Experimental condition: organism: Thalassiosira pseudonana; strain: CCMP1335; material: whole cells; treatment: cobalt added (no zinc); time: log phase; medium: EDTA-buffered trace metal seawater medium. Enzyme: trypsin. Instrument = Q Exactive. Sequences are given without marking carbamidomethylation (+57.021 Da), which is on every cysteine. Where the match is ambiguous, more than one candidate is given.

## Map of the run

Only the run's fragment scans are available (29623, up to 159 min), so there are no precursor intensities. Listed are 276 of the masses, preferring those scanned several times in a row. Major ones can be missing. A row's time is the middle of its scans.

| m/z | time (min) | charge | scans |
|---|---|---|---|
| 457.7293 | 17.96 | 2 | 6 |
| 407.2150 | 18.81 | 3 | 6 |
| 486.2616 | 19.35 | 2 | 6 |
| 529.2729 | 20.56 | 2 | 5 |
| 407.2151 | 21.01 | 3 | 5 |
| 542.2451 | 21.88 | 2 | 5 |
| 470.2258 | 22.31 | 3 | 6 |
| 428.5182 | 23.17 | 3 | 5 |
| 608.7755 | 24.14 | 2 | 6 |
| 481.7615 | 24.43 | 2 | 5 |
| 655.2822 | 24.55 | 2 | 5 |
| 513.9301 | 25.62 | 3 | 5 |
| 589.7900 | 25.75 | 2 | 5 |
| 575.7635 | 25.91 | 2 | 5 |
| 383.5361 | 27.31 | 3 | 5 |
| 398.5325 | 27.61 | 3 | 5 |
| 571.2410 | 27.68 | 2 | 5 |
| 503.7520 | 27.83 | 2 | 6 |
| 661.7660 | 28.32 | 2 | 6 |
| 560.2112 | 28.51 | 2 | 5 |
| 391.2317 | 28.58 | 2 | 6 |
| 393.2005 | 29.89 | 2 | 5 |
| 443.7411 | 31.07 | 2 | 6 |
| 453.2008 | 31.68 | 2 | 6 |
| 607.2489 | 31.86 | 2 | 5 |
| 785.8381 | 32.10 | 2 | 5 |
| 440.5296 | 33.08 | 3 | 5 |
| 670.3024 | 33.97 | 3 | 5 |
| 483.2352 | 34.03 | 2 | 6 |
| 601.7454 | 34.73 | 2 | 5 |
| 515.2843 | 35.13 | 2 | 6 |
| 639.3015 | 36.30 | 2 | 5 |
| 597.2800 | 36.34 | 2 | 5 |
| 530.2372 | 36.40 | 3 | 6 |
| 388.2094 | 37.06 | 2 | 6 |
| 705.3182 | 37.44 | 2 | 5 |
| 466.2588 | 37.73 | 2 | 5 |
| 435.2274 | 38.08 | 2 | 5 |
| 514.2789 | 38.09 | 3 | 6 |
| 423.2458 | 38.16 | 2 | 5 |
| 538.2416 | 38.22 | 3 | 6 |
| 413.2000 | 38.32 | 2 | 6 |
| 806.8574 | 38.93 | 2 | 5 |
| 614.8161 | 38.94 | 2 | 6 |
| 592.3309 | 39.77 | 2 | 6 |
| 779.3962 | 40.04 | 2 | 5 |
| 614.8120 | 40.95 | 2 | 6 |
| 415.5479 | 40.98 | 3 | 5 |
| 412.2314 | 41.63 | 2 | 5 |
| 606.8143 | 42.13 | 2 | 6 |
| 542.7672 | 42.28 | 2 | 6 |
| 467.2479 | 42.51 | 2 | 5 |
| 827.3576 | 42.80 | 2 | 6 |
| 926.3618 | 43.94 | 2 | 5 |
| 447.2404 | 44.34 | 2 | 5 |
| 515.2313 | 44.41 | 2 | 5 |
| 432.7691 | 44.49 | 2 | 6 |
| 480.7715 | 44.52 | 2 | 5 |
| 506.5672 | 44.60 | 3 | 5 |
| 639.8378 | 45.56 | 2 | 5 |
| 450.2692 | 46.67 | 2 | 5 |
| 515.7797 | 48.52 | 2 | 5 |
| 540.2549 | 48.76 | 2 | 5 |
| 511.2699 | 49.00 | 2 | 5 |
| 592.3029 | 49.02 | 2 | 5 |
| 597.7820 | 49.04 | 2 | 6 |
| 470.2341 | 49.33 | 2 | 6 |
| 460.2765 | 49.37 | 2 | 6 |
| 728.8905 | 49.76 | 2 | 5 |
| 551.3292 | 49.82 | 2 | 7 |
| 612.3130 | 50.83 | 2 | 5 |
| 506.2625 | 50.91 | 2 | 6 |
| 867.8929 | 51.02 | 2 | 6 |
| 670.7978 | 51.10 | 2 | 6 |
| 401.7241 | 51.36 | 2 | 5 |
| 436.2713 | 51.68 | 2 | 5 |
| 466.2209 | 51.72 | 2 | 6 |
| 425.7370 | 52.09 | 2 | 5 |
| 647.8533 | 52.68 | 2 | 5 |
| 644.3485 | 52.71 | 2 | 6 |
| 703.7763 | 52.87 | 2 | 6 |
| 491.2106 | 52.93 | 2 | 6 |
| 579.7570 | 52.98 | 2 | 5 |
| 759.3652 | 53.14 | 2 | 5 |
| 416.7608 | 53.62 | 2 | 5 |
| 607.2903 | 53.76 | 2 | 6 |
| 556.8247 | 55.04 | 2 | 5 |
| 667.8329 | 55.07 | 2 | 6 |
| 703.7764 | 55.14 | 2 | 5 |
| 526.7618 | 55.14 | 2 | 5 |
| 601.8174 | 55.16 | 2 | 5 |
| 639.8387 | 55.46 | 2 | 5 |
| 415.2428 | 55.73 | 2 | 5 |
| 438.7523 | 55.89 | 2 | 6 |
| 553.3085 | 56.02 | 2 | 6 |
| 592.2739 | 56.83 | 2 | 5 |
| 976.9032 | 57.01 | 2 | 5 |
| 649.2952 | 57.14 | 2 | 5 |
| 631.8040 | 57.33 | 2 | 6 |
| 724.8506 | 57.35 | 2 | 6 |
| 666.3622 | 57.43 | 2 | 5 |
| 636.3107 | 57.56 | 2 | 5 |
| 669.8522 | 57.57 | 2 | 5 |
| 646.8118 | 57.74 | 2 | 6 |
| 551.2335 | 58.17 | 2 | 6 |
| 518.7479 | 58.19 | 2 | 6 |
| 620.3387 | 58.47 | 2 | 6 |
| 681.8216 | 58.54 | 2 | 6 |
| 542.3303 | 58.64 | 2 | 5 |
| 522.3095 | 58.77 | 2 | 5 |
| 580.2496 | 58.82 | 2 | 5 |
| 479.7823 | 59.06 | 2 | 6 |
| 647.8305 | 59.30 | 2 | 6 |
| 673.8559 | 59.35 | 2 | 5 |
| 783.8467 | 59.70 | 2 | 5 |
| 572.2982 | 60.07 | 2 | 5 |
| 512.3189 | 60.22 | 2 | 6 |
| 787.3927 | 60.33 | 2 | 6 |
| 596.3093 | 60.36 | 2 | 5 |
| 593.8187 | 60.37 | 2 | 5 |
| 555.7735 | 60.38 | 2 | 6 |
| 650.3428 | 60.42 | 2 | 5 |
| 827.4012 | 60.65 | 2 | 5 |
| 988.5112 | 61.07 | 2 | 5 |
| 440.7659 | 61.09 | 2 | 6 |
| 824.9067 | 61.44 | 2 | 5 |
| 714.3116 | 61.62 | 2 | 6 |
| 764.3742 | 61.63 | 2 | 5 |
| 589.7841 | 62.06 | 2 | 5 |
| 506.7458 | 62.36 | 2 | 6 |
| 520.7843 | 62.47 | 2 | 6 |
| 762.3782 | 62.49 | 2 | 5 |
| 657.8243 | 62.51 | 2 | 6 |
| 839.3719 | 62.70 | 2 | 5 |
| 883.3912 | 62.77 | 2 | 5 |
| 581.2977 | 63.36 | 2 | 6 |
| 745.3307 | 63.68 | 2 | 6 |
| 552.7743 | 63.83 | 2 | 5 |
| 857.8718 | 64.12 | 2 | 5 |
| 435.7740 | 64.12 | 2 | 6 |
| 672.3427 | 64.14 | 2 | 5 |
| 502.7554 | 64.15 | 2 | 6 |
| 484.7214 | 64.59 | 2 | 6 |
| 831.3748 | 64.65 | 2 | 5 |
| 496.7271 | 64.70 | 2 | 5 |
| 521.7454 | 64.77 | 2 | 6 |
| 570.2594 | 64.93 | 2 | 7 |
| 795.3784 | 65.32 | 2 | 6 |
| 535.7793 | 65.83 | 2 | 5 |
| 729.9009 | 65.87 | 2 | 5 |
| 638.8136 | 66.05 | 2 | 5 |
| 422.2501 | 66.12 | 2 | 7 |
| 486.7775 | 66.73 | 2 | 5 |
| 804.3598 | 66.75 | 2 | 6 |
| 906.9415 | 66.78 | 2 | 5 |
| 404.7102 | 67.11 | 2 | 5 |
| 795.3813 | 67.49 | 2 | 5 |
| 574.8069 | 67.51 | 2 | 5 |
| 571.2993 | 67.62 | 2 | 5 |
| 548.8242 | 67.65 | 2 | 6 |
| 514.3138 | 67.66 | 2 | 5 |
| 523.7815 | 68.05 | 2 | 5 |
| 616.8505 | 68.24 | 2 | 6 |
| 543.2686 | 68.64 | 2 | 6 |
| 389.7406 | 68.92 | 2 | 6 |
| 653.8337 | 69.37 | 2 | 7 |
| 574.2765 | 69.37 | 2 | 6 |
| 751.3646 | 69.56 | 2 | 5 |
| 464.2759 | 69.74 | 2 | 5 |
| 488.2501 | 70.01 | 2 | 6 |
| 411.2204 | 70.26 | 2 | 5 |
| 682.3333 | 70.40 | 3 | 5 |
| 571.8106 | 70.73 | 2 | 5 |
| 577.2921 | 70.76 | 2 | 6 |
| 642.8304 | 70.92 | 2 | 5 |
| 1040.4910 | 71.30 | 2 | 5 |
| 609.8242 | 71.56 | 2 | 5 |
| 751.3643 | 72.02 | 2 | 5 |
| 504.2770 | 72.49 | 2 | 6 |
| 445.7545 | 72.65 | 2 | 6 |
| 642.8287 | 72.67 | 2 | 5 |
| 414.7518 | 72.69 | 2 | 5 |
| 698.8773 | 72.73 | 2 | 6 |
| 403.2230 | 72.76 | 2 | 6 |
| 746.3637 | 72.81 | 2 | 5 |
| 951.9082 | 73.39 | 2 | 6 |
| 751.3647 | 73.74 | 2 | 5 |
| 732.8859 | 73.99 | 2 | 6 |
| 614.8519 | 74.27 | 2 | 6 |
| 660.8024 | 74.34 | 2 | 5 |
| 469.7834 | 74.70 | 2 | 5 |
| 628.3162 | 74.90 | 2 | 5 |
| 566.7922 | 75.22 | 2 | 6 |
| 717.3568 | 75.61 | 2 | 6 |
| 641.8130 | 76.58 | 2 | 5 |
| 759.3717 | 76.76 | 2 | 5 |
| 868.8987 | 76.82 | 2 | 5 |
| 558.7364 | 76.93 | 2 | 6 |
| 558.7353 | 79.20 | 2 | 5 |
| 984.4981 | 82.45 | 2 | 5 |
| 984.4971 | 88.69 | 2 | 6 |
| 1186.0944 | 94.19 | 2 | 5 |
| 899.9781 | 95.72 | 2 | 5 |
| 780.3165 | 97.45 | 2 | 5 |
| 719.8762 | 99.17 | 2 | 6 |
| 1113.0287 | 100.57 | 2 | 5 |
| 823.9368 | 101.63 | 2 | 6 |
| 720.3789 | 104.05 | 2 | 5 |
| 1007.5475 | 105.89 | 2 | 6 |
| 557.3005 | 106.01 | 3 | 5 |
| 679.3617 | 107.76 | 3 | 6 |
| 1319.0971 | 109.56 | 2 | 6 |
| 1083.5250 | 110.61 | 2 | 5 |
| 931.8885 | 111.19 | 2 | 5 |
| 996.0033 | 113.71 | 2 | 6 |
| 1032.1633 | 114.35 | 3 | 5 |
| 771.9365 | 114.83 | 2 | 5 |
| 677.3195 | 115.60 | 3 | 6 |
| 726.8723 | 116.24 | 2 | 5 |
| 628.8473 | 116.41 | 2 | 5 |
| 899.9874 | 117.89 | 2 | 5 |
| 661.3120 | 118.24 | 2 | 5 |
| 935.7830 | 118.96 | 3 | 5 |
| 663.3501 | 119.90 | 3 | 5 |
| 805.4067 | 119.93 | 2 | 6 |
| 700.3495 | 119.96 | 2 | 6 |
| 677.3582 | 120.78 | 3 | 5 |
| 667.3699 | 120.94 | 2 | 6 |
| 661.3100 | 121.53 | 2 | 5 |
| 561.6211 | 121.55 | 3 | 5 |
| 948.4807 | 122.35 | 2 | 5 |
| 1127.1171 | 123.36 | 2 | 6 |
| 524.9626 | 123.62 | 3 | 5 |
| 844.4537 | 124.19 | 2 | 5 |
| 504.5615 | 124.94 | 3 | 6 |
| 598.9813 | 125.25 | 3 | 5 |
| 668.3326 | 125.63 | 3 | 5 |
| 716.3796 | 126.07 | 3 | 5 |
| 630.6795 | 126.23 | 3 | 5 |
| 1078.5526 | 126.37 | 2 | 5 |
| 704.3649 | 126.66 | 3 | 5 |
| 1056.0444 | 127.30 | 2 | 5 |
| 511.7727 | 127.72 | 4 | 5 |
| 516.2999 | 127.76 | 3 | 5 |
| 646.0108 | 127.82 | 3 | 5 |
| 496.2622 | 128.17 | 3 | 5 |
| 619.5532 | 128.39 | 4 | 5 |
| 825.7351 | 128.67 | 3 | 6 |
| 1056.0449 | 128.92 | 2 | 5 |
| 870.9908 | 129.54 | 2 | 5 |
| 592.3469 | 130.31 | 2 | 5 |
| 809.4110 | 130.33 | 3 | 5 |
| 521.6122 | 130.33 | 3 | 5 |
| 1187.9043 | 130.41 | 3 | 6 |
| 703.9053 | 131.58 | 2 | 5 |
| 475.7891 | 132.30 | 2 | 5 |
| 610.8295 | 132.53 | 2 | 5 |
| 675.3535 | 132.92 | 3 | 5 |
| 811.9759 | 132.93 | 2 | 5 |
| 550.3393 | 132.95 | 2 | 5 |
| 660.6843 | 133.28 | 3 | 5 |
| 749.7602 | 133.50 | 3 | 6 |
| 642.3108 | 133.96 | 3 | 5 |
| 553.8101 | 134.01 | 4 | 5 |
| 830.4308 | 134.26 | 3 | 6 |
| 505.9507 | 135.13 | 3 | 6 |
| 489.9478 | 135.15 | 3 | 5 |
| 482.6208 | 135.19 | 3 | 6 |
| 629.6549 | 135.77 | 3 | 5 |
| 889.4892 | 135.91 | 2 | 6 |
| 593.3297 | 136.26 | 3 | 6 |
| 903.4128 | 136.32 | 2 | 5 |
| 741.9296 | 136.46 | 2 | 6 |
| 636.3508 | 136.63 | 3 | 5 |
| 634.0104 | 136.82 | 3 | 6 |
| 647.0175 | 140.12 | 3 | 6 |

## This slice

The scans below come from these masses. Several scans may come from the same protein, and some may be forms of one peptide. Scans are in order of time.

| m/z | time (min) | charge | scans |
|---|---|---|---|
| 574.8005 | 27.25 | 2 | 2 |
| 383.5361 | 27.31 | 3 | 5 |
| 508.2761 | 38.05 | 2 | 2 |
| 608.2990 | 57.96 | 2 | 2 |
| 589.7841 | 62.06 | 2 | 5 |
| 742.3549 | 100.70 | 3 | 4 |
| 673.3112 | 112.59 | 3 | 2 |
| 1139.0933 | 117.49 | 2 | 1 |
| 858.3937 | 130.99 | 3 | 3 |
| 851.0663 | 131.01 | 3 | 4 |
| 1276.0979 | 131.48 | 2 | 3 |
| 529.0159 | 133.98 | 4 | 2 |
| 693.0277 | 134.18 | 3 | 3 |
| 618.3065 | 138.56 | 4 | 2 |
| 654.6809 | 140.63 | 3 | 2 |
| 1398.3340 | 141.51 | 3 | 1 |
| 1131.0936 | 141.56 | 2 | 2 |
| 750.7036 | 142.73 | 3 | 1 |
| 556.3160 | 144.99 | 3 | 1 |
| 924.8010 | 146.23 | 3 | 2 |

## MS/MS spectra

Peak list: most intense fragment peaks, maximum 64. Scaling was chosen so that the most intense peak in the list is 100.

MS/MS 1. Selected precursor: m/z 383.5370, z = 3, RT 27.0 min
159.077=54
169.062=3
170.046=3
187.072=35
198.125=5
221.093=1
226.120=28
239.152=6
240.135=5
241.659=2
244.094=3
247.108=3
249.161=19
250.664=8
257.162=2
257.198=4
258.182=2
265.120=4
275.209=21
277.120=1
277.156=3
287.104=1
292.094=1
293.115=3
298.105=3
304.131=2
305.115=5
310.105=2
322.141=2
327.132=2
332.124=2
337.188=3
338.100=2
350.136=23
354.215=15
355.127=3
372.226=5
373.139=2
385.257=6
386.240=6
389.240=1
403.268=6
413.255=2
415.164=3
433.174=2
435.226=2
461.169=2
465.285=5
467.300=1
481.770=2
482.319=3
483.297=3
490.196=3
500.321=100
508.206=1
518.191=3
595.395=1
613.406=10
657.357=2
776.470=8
Proposed peptides:
1. GEGEYIPQKK, 0.99
Assigned peaks:
a2+: 159.077
b2-H2O+: 169.062
b2+: 187.072
int(PQ-CO): 198.125
int(PQ): 226.120
b3+: 244.094
int(YI-CO): 249.161
y4++: 250.664
int(QK): 257.162
y2-H2O+: 257.198
y2-NH3+: 258.182
int(EY-CO): 265.120
y2+: 275.209
int(YI): 277.156
int(EY): 293.115
int(GEY-H2O): 332.124
int(GEY): 350.136
int(PQK): 354.215
b4-H2O+: 355.127
b4+: 373.139
y3-H2O+: 385.257
y3-NH3+: 386.240
y3+: 403.268
int(IPQK): 467.300
y8++: 481.770
y4-NH3+: 483.297
y4+: 500.321
b5-H2O+: 518.191
y5+: 613.406
y6+: 776.470

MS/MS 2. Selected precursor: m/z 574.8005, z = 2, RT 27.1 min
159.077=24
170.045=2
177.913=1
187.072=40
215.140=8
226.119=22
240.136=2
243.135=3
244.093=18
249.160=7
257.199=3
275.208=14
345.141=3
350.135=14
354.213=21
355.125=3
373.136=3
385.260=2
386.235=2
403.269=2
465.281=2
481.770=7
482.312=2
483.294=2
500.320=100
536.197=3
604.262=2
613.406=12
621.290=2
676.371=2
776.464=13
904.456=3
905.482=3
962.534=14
The same neutral mass as scan 1, in a different charge state and at about the same time. Recurring here: scan 1's b3+, b4+, y2+, y3+, y4+, y5+, y6+ and y8++.
Proposed peptides:
1. GEGEYIPQKK, 0.99
Assigned peaks:
a2+: 159.077
b2+: 187.072
int(PQ): 226.119
b3+: 244.093
y2-H2O+: 257.199
y2+: 275.208
a4+: 345.141
int(GEY): 350.135
int(PQK): 354.213
b4-H2O+: 355.125
b4+: 373.136
y3-H2O+: 385.260
y3+: 403.269
y8++: 481.770
y4-H2O+: 482.312
y4-NH3+: 483.294
y4+: 500.320
b5+: 536.197
y5+: 613.406
y6+: 776.464
y8+: 962.534

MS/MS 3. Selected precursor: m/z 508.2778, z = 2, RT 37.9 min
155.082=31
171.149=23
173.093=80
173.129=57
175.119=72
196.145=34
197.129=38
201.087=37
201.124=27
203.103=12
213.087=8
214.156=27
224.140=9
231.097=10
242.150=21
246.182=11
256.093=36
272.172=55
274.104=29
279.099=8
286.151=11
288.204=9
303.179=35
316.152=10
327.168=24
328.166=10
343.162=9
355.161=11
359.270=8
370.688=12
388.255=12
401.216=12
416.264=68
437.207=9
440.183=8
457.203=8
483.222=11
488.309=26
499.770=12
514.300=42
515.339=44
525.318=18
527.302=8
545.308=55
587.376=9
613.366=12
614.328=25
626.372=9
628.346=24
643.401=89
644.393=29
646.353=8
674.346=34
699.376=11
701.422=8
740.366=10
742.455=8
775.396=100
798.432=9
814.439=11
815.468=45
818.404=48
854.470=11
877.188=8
Proposed peptides:
1. GDTVQVIQR, 0.99
Assigned peaks:
y1+: 175.119
b3-H2O+: 256.093
b3+: 274.104
y2-NH3+: 286.151
y2+: 303.179
int(DTV): 316.152
b4-H2O+: 355.161
y3+: 416.264
b5-H2O+: 483.222
precursor-NH3++: 499.770
y4+: 515.339
y5-NH3+: 626.372
y5+: 643.401
y6+: 742.455

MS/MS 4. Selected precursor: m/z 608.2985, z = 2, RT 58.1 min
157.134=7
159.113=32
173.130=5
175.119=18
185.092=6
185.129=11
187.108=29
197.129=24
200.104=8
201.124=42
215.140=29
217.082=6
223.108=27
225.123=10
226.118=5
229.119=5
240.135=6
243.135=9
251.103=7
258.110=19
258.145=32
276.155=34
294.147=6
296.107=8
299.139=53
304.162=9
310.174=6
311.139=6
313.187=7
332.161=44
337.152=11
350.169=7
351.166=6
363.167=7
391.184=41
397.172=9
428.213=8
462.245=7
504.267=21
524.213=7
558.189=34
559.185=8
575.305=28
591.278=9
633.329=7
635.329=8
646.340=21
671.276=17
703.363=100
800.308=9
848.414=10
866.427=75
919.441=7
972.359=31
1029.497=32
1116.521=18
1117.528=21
Proposed peptides:
1. VSYYGAALDEK, 0.99
Assigned peaks:
int(AL-CO): 157.134
a2+: 159.113
int(AL): 185.129
b2+: 187.108
int(GAA): 200.104
int(LD-CO): 201.124
int(SY-CO): 223.108
int(LD): 229.119
int(SY): 251.103
y2-H2O+: 258.145
y2+: 276.155
int(GAAL): 313.187
b3-H2O+: 332.161
b3+: 350.169
int(YGAA): 363.167
y3+: 391.184
y4+: 504.267
y5+: 575.305
y6+: 646.340
y7+: 703.363
y8-H2O+: 848.414
y8+: 866.427
y9+: 1029.497
y10+: 1116.521
y10+ M+1: 1117.528

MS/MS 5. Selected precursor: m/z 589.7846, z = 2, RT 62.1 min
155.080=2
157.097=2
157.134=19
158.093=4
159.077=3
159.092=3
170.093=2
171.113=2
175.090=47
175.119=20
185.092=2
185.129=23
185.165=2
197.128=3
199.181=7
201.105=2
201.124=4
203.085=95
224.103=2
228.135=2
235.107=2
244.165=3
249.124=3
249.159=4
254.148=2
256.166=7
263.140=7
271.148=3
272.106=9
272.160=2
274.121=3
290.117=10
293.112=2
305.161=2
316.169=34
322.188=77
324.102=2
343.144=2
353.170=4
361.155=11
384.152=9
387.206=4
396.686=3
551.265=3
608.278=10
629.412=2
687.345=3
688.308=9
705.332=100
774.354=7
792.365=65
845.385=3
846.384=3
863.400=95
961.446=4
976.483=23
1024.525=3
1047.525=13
Proposed peptides:
1. MAIASPGNDFR, 0.99
Assigned peaks:
int(PG): 155.080
int(SP-CO): 157.097
int(AI-CO): 157.134
y1-NH3+: 158.093
int(AS): 159.077
a2+: 175.090
y1+: 175.119
int(SP): 185.092
int(AI): 185.129
b2+: 203.085
int(IAS-H2O): 254.148
int(AIA): 256.166
int(IAS): 272.160
y2-NH3+: 305.161
b3+: 316.169
y2+: 322.188
y6++: 353.170
int(PGND): 384.152
b4+: 387.206
y7++: 396.686
y5+: 608.278
y6-NH3+: 688.308
y6+: 705.332
y7-H2O+: 774.354
y7+: 792.365
y8-H2O+: 845.385
y8-H2O+ M+1: 846.384
y8+: 863.400
y9+: 976.483
y10+: 1047.525

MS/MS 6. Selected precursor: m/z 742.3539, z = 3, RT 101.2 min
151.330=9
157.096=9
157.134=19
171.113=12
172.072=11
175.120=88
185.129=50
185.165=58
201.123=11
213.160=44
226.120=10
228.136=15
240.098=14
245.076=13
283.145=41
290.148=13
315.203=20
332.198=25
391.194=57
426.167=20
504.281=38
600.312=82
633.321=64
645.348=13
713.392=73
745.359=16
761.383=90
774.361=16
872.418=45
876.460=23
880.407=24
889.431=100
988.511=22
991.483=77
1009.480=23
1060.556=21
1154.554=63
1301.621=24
Proposed peptides:
1. VIFNGNNYDEAVQQELTDR, 0.99
Assigned peaks:
int(AV): 171.113
int(NG): 172.072
y1+: 175.120
a2+: 185.165
b2+: 213.160
int(VQ): 228.136
int(DE): 245.076
y2+: 290.148
y3+: 391.194
y4+: 504.281
y5+: 633.321
y6+: 761.383
y7-NH3+: 872.418
y7+: 889.431
y8+: 988.511

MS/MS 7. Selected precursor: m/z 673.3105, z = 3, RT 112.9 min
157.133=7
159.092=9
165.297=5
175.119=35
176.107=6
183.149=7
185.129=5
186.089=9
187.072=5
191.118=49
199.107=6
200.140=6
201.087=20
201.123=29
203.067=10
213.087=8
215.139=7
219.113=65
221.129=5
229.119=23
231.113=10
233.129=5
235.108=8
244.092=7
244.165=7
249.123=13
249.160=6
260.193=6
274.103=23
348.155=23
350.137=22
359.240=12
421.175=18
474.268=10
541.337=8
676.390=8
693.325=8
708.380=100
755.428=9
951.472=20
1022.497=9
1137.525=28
Proposed peptides:
1. FAEFSDAIDAGADPHDIAR, 0.99
Assigned peaks:
int(AI-CO): 157.133
y1+: 175.119
int(AI): 185.129
int(DA): 187.072
a2+: 191.118
int(AE): 201.087
int(ID-CO): 201.123
int(SD): 203.067
int(DP): 213.087
b2+: 219.113
int(ID): 229.119
int(FS): 235.108
int(DAG): 244.092
int(SDA): 274.103
b3+: 348.155
int(FSD): 350.137
y3+: 359.240
int(FSDA): 421.175
y4+: 474.268
y6+: 708.380
y9+: 951.472
y10+: 1022.497
y11+: 1137.525

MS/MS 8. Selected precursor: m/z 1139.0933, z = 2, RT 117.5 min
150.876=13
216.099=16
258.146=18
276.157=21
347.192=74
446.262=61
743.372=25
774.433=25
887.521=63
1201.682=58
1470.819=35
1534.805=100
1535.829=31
Proposed peptides:
1. AVGSSQNVSM[Oxidation]VNTVLNTIVAEK, 0.90
Assigned peaks:
int(SQ): 216.099
y2-H2O+: 258.146
y2+: 276.157
y3+: 347.192
y4+: 446.262
b8+: 743.372
y7+: 774.433
y8+: 887.521
y11+: 1201.682
y14-CH4SO+: 1470.819
y14+: 1534.805

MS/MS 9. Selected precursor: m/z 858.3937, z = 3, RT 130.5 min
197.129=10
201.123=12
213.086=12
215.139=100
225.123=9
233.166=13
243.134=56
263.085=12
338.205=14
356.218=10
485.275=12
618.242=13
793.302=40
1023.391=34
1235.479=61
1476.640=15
Proposed peptides:
1. ELLFLDQHTAVAPDTEPTYFDE + a sodium ion in place of a proton (+21.982 Da) (site open), 0.40
Assigned peaks:
int(PD): 213.086
a2+: 215.139
b2-H2O+: 225.123
b2+: 243.134
b3-H2O+: 338.205
b3+: 356.218
b4-H2O+: 485.275
y6+: 793.302
y8+: 1023.391
y10+: 1235.479

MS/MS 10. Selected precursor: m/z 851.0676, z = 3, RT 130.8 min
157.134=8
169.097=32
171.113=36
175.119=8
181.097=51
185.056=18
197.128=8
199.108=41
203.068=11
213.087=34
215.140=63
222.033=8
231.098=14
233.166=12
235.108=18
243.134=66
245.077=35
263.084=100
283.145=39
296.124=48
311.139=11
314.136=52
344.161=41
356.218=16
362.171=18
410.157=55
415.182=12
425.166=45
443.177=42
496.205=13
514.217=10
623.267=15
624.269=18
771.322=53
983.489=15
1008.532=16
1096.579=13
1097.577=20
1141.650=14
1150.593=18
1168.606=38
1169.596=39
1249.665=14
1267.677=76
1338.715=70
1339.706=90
Proposed peptides:
1. ELLFLDQHTAVAPDTEPTYFDE, 0.90
Assigned peaks:
int(AP): 169.097
int(AV): 171.113
int(PT-H2O): 181.097
int(PT): 199.108
int(PD): 213.087
a2+: 215.140
int(TE): 231.098
b2+: 243.134
y2-H2O+: 245.077
y2+: 263.084
int(YF-CO): 283.145
int(PDT-H2O): 296.124
int(YF): 311.139
int(PDT): 314.136
int(PTY-H2O): 344.161
b3+: 356.218
int(PTY): 362.171
y3+: 410.157
int(PDTE): 443.177
int(PTYFD): 624.269
y6+: 771.322
b9+: 1097.577
b10-H2O+: 1150.593
b10+: 1168.606
b11-H2O+: 1249.665
b11+: 1267.677
b12+: 1338.715

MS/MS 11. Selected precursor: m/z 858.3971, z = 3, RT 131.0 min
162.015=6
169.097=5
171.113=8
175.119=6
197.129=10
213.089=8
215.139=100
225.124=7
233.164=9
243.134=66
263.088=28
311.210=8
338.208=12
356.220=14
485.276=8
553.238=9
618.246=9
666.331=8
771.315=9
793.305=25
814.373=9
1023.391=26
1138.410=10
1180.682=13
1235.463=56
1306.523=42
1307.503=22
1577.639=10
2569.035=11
Proposed peptides:
1. ELLFLDQHTAVAPDTEPTYFDE, carrying a sodium ion in place of a proton (+21.982 Da) at an undetermined site, 0.40
Assigned peaks:
int(AP): 169.097
int(AV): 171.113
int(PD): 213.089
a2+: 215.139
b2-H2O+: 225.124
b2+: 243.134
y2+: 263.088
b3-H2O+: 338.208
b3+: 356.220
b4-H2O+: 485.276
y6+: 771.315
y8+: 1023.391
y9+: 1138.410
y10+: 1235.463
y11+: 1306.523
y14+: 1577.639

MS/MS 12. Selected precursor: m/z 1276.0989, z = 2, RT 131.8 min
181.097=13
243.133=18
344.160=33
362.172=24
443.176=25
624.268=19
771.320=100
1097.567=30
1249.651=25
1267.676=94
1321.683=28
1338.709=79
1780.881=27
The same neutral mass as scan 10, in a different charge state. Recurring here: that scan's b2+, b9+, b11+, b12+ and y6+.
Proposed peptides:
1. ELLFLDQHTAVAPDTEPTYFDE, 0.60
Assigned peaks:
b2+: 243.133
int(PTY-H2O): 344.160
int(PTY): 362.172
int(PDTE): 443.176
int(PTYFD): 624.268
y6+: 771.320
b9+: 1097.567
b11-H2O+: 1249.651
b11+: 1267.676
b12-NH3+: 1321.683
b12+: 1338.709
b16+: 1780.881

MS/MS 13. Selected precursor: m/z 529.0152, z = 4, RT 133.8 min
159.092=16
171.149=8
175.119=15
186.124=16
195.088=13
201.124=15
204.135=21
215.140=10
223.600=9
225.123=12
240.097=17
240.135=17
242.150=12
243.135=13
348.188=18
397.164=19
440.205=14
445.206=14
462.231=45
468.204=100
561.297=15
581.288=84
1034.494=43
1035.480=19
Proposed peptides:
1. HGMAALLQEKPFNDVNGSGK, 0.90
Assigned peaks:
y2-H2O+: 186.124
b2+: 195.088
y2+: 204.135
int(LQ): 242.150
y4+: 348.188
b4+: 397.164
a5+: 440.205
y5-NH3+: 445.206
y5+: 462.231
b5+: 468.204
y6+: 561.297
b6+: 581.288
y10+: 1034.494

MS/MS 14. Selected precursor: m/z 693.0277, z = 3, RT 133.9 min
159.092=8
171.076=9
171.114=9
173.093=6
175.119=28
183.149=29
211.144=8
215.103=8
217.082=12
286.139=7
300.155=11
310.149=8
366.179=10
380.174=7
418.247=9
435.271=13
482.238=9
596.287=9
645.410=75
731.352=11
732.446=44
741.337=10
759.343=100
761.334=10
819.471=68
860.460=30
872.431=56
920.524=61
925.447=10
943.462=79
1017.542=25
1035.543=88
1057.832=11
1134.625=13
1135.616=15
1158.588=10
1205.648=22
Proposed peptides:
1. ATHTAGGYLAVDTSSPIFLR, 0.99
Assigned peaks:
int(AV): 171.114
b2+: 173.093
y1+: 175.119
int(PI-CO): 183.149
int(PI): 211.144
int(VD): 215.103
int(DT): 217.082
int(AVD): 286.139
b3+: 310.149
b8++: 380.174
y3-NH3+: 418.247
y3+: 435.271
b5+: 482.238
b7+: 596.287
y5+: 645.410
a8+: 731.352
y6+: 732.446
b8-H2O+: 741.337
b8+: 759.343
y7+: 819.471
b9+: 872.431
y8+: 920.524
b10-H2O+: 925.447
b10+: 943.462
y9-H2O+: 1017.542
y9+: 1035.543
y10+: 1134.625
y11+: 1205.648

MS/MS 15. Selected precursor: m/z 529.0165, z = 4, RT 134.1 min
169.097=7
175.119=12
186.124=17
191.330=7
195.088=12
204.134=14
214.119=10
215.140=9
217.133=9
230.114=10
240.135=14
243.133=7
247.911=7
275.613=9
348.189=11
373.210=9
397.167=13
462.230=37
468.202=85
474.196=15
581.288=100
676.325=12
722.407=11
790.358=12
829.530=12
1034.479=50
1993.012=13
The same precursor as scan 13 and at about the same time. The peaks in common include that scan's b2+, b4+, b5+, b6+, y2+, y4+, y5+ and y10+.
Proposed peptides:
1. HGMAALLQEKPFNDVNGSGK, 0.99
Assigned peaks:
y2-H2O+: 186.124
b2+: 195.088
y2+: 204.134
int(VN): 214.119
y4+: 348.189
b4+: 397.167
y5+: 462.230
b5+: 468.202
int(PFND): 474.196
b6+: 581.288
y7+: 676.325
y8+: 790.358
y10+: 1034.479

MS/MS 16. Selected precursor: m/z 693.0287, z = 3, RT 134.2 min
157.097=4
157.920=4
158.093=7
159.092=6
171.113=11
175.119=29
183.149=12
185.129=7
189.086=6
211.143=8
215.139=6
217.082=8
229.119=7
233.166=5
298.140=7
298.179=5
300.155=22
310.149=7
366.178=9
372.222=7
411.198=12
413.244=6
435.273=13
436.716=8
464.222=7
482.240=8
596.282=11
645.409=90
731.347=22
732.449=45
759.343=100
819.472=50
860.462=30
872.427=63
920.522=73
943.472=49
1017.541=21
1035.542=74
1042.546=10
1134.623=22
Same precursor as scan 14 and at about the same time. Shared peaks include that scan's y1+, y3+, y5+, y6+, y7+, y8+, y9+ and y10+.
Proposed peptides:
1. ATHTAGGYLAVDTSSPIFLR, 0.99
Assigned peaks:
y1-NH3+: 158.093
int(AV): 171.113
y1+: 175.119
int(PI-CO): 183.149
int(LA): 185.129
int(TS): 189.086
int(PI): 211.143
int(DT): 217.082
int(SPI): 298.179
b3+: 310.149
b4+: 411.198
y3+: 435.273
b9++: 436.716
b5-H2O+: 464.222
b5+: 482.240
b7+: 596.282
y5+: 645.409
a8+: 731.347
y6+: 732.449
b8+: 759.343
y7+: 819.472
b9+: 872.427
y8+: 920.522
b10+: 943.472
y9-H2O+: 1017.541
y9+: 1035.542
b11+: 1042.546
y10+: 1134.623

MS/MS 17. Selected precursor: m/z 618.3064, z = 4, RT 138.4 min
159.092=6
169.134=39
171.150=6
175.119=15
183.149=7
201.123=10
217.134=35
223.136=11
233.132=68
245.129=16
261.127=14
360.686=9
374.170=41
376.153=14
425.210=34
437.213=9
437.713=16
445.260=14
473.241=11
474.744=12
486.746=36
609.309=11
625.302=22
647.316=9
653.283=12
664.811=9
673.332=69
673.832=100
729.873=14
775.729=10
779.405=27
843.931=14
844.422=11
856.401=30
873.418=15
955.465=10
Proposed peptides:
1. M[Oxidation]LDLGTHEVLPFEVPSEDRNR, 0.99
Assigned peaks:
y1+: 175.119
int(PF-CO): 217.134
y3++: 223.136
a2+: 233.132
int(PF): 245.129
b2+: 261.127
int(PFE): 374.170
b3+: 376.153
y7++: 437.213
y3+: 445.260
int(PFEV): 473.241
y8++: 486.746
y11-NH3++: 664.811
y11++: 673.332
y11++ M+1: 673.832
y12++: 729.873
y13++: 779.405
y14++: 843.931
y7-NH3+: 856.401
y7+: 873.418
y8-NH3+: 955.465

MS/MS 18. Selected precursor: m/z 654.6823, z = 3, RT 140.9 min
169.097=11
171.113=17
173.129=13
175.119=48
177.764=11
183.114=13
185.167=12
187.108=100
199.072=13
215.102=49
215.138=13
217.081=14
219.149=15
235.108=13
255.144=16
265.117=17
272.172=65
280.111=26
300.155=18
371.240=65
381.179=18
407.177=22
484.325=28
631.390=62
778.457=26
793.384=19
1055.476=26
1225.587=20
Proposed peptides:
1. DVVSNIGLEQEFFLVPR, 0.90
Assigned peaks:
int(IG): 171.113
y1+: 175.119
a2+: 187.108
b2+: 215.102
y2-NH3+: 255.144
y2+: 272.172
int(GLE): 300.155
y3+: 371.240
y4+: 484.325
y5+: 631.390
y6+: 778.457

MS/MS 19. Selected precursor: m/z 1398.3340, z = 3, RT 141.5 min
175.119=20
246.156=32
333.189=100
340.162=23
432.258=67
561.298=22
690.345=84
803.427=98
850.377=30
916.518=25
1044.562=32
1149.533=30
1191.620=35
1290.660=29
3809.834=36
Proposed peptides:
1. EVAPNQYEFAPLYGYNTTQVDQNLM[Oxidation]VM[Oxidation]QIIEEVSAR, 0.90
Assigned peaks:
y1+: 175.119
y2+: 246.156
y3+: 333.189
int(PNQ): 340.162
y4+: 432.258
y5+: 561.298
y6+: 690.345
y7+: 803.427
y8+: 916.518
y9+: 1044.562
b10+: 1149.533
y10+: 1191.620
y11+: 1290.660

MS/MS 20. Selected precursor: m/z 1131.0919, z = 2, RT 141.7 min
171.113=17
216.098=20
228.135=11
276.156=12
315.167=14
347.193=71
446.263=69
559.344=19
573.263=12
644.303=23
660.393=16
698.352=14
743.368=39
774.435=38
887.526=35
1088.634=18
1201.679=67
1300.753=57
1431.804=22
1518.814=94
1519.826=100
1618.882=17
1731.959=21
Against scan 8, this peptide measures about 16.00 Da lighter. The peaks in common include scan 8's b8+, y2+, y3+, y4+, y7+, y8+ and y11+. Moved by the same mass: that scan's y14+ to 1518.814.
Proposed peptides:
1. AVGSSQNVSMVNTVLNTIVAEK, 0.99
Assigned peaks:
b2+: 171.113
int(SQ): 216.098
b3+: 228.135
y2+: 276.156
b4+: 315.167
y3+: 347.193
y4+: 446.263
y5+: 559.344
b7+: 644.303
y6+: 660.393
b8+: 743.368
y7+: 774.435
y8+: 887.526
y11+: 1201.679
y12+: 1300.753
y13+: 1431.804
y14+: 1518.814
y14+ M+1: 1519.826

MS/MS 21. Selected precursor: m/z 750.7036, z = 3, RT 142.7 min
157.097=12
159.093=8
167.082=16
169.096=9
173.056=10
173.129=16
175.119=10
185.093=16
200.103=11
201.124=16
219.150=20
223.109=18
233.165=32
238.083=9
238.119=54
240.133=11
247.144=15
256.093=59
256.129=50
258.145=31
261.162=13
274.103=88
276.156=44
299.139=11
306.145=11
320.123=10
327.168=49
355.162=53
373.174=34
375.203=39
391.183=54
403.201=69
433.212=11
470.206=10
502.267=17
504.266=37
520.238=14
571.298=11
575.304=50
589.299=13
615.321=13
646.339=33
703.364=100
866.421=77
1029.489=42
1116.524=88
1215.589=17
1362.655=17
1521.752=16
Relative to scan 4, the neutral mass is about 1034.51 Da heavier. Shared peaks include scan 4's y3+, y4+, y5+, y6+, y7+, y8+, y9+ and y10+.
Proposed peptides:
1. GDTVFIPSAFVSYYGAALDEK, 0.99
Assigned peaks:
int(PS-CO): 157.097
int(PS-H2O): 167.082
b2+: 173.056
int(TV-CO): 173.129
int(PS): 185.093
int(GAA): 200.103
int(TV): 201.124
int(VF-CO): 219.150
int(FI-CO): 233.165
int(PSA-H2O): 238.119
int(VF): 247.144
b3-H2O+: 256.093
int(PSA): 256.129
y2-H2O+: 258.145
int(FI): 261.162
b3+: 274.103
y2+: 276.156
int(SAF): 306.145
b4-H2O+: 355.162
b4+: 373.174
y3+: 391.183
int(PSAF): 403.201
int(PSAFV): 502.267
y4+: 504.266
b5+: 520.238
y5+: 575.304
int(PSAFVS): 589.299
b6-H2O+: 615.321
y6+: 646.339
y7+: 703.364
y8+: 866.421
y9+: 1029.489
y10+: 1116.524
y11+: 1215.589
y12+: 1362.655

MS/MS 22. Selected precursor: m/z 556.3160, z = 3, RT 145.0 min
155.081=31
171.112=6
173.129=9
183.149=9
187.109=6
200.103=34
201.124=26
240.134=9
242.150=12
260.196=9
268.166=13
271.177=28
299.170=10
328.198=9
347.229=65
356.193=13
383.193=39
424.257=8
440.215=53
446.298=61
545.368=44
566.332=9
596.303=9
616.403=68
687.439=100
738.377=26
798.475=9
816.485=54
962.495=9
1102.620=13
Proposed peptides:
1. AAGVGPLGDLEAAVVSLK, 0.99
Assigned peaks:
int(GP): 155.081
int(LG): 171.112
int(SL-CO): 173.129
int(VS): 187.109
b3+: 200.103
int(SL): 201.124
int(AAV): 242.150
y2+: 260.196
int(GPL): 268.166
a4+: 271.177
b4+: 299.170
a5+: 328.198
y3+: 347.229
b5+: 356.193
int(PLGD): 383.193
y4+: 446.298
y5+: 545.368
b7+: 566.332
y6+: 616.403
y7+: 687.439
b9+: 738.377
y8-H2O+: 798.475
y8+: 816.485
b11-H2O+: 962.495

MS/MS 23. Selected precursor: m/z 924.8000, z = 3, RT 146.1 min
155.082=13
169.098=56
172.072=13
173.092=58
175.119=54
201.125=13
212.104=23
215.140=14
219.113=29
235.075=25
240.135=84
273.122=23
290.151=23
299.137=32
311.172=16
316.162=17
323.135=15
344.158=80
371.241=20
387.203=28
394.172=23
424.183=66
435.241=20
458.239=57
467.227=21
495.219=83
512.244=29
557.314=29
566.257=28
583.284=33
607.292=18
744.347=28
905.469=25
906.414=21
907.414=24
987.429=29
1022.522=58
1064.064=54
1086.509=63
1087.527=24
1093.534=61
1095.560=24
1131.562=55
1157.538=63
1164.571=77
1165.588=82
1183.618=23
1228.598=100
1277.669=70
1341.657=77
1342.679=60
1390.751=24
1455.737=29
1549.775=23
Proposed peptides:
1. ATGNPAAFAVIM[Oxidation]SAIIAAVNEHGDLM[Oxidation]R, 0.99
Assigned peaks:
b2-H2O+: 155.082
int(PA): 169.098
int(GN): 172.072
b2+: 173.092
y1+: 175.119
b3-H2O+: 212.104
int(AF): 219.113
int(M[Oxidation]S): 235.075
int(PAA): 240.135
int(TGN): 273.122
int(AAF): 290.151
a4+: 316.162
b4+: 344.158
y3-CH4SO+: 371.241
int(PAAF): 387.203
b5-NH3+: 424.183
y3+: 435.241
int(PAAFA): 458.239
b6-NH3+: 495.219
b6+: 512.244
b7-NH3+: 566.257
b7+: 583.284
y5+: 607.292
y6+: 744.347
y8+: 987.429
y9+: 1086.509
y10-CH4SO+: 1093.534
y20++: 1095.560
y10+: 1157.538
y11-CH4SO+: 1164.571
b13-CH4SO+: 1183.618
y12-CH4SO+: 1277.669
y12+: 1341.657
y26-NH3++: 1342.679
y13-CH4SO+: 1390.751

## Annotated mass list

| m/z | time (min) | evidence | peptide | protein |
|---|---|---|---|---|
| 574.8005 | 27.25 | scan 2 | GEGEYIPQKK | GLNN |
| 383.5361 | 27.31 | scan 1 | GEGEYIPQKK | GLNN |
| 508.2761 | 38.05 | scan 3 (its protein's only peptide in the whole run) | GDTVQVIQR | Large ribosomal subunit protein uL24 C-terminal domain-containing protein (B5YNN6) (rests on one peptide) |
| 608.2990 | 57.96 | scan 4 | VSYYGAALDEK | GLNN |
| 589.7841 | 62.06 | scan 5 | MAIASPGNDFR | GLNN |
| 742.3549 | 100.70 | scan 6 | VIFNGNNYDEAVQQELTDR | GLNN |
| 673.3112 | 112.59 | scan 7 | FAEFSDAIDAGADPHDIAR | GLNN |
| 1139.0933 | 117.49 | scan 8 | AVGSSQNVSM[Oxidation]VNTVLNTIVAEK | GLNN |
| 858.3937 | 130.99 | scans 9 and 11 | ELLFLDQHTAVAPDTEPTYFDE and a sodium ion in place of a proton (+21.982 Da), position not fixed by the fragments (only a guess) | GLNN, if the peptide is right |
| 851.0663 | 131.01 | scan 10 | ELLFLDQHTAVAPDTEPTYFDE | GLNN |
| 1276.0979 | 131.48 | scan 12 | ELLFLDQHTAVAPDTEPTYFDE (uncertain) | GLNN, if the peptide is right |
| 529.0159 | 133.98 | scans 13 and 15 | HGMAALLQEKPFNDVNGSGK | GLNN |
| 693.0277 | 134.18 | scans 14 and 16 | ATHTAGGYLAVDTSSPIFLR | GLNN |
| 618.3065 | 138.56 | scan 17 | M[Oxidation]LDLGTHEVLPFEVPSEDRNR | GLNN |
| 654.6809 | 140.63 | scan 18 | DVVSNIGLEQEFFLVPR | GLNN |
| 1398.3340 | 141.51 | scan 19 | EVAPNQYEFAPLYGYNTTQVDQNLM[Oxidation]VM[Oxidation]QIIEEVSAR | GLNN |
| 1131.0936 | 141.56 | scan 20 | AVGSSQNVSMVNTVLNTIVAEK | GLNN |
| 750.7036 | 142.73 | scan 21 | GDTVFIPSAFVSYYGAALDEK | GLNN |
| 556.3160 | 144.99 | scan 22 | AAGVGPLGDLEAAVVSLK | GLNN |
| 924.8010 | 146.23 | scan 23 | ATGNPAAFAVIM[Oxidation]SAIIAAVNEHGDLM[Oxidation]R | GLNN |

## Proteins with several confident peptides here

- Scans 1, 2, 4, 5, 6, 7, 8, 10, 13, 14, 15, 16, 17, 18, 19, 20, 21, 22 and 23: 15 peptides of GS catalytic domain-containing protein (GLNN, B8CGK1, Thalassiosira pseudonana). These scans cover residues 54-94, 123-139, 204-259, 282-319, 350-380, 395-435, 444-462, 533-550 and 603-624 of its 624 residues. Scans 9, 11 and 12 may belong here too.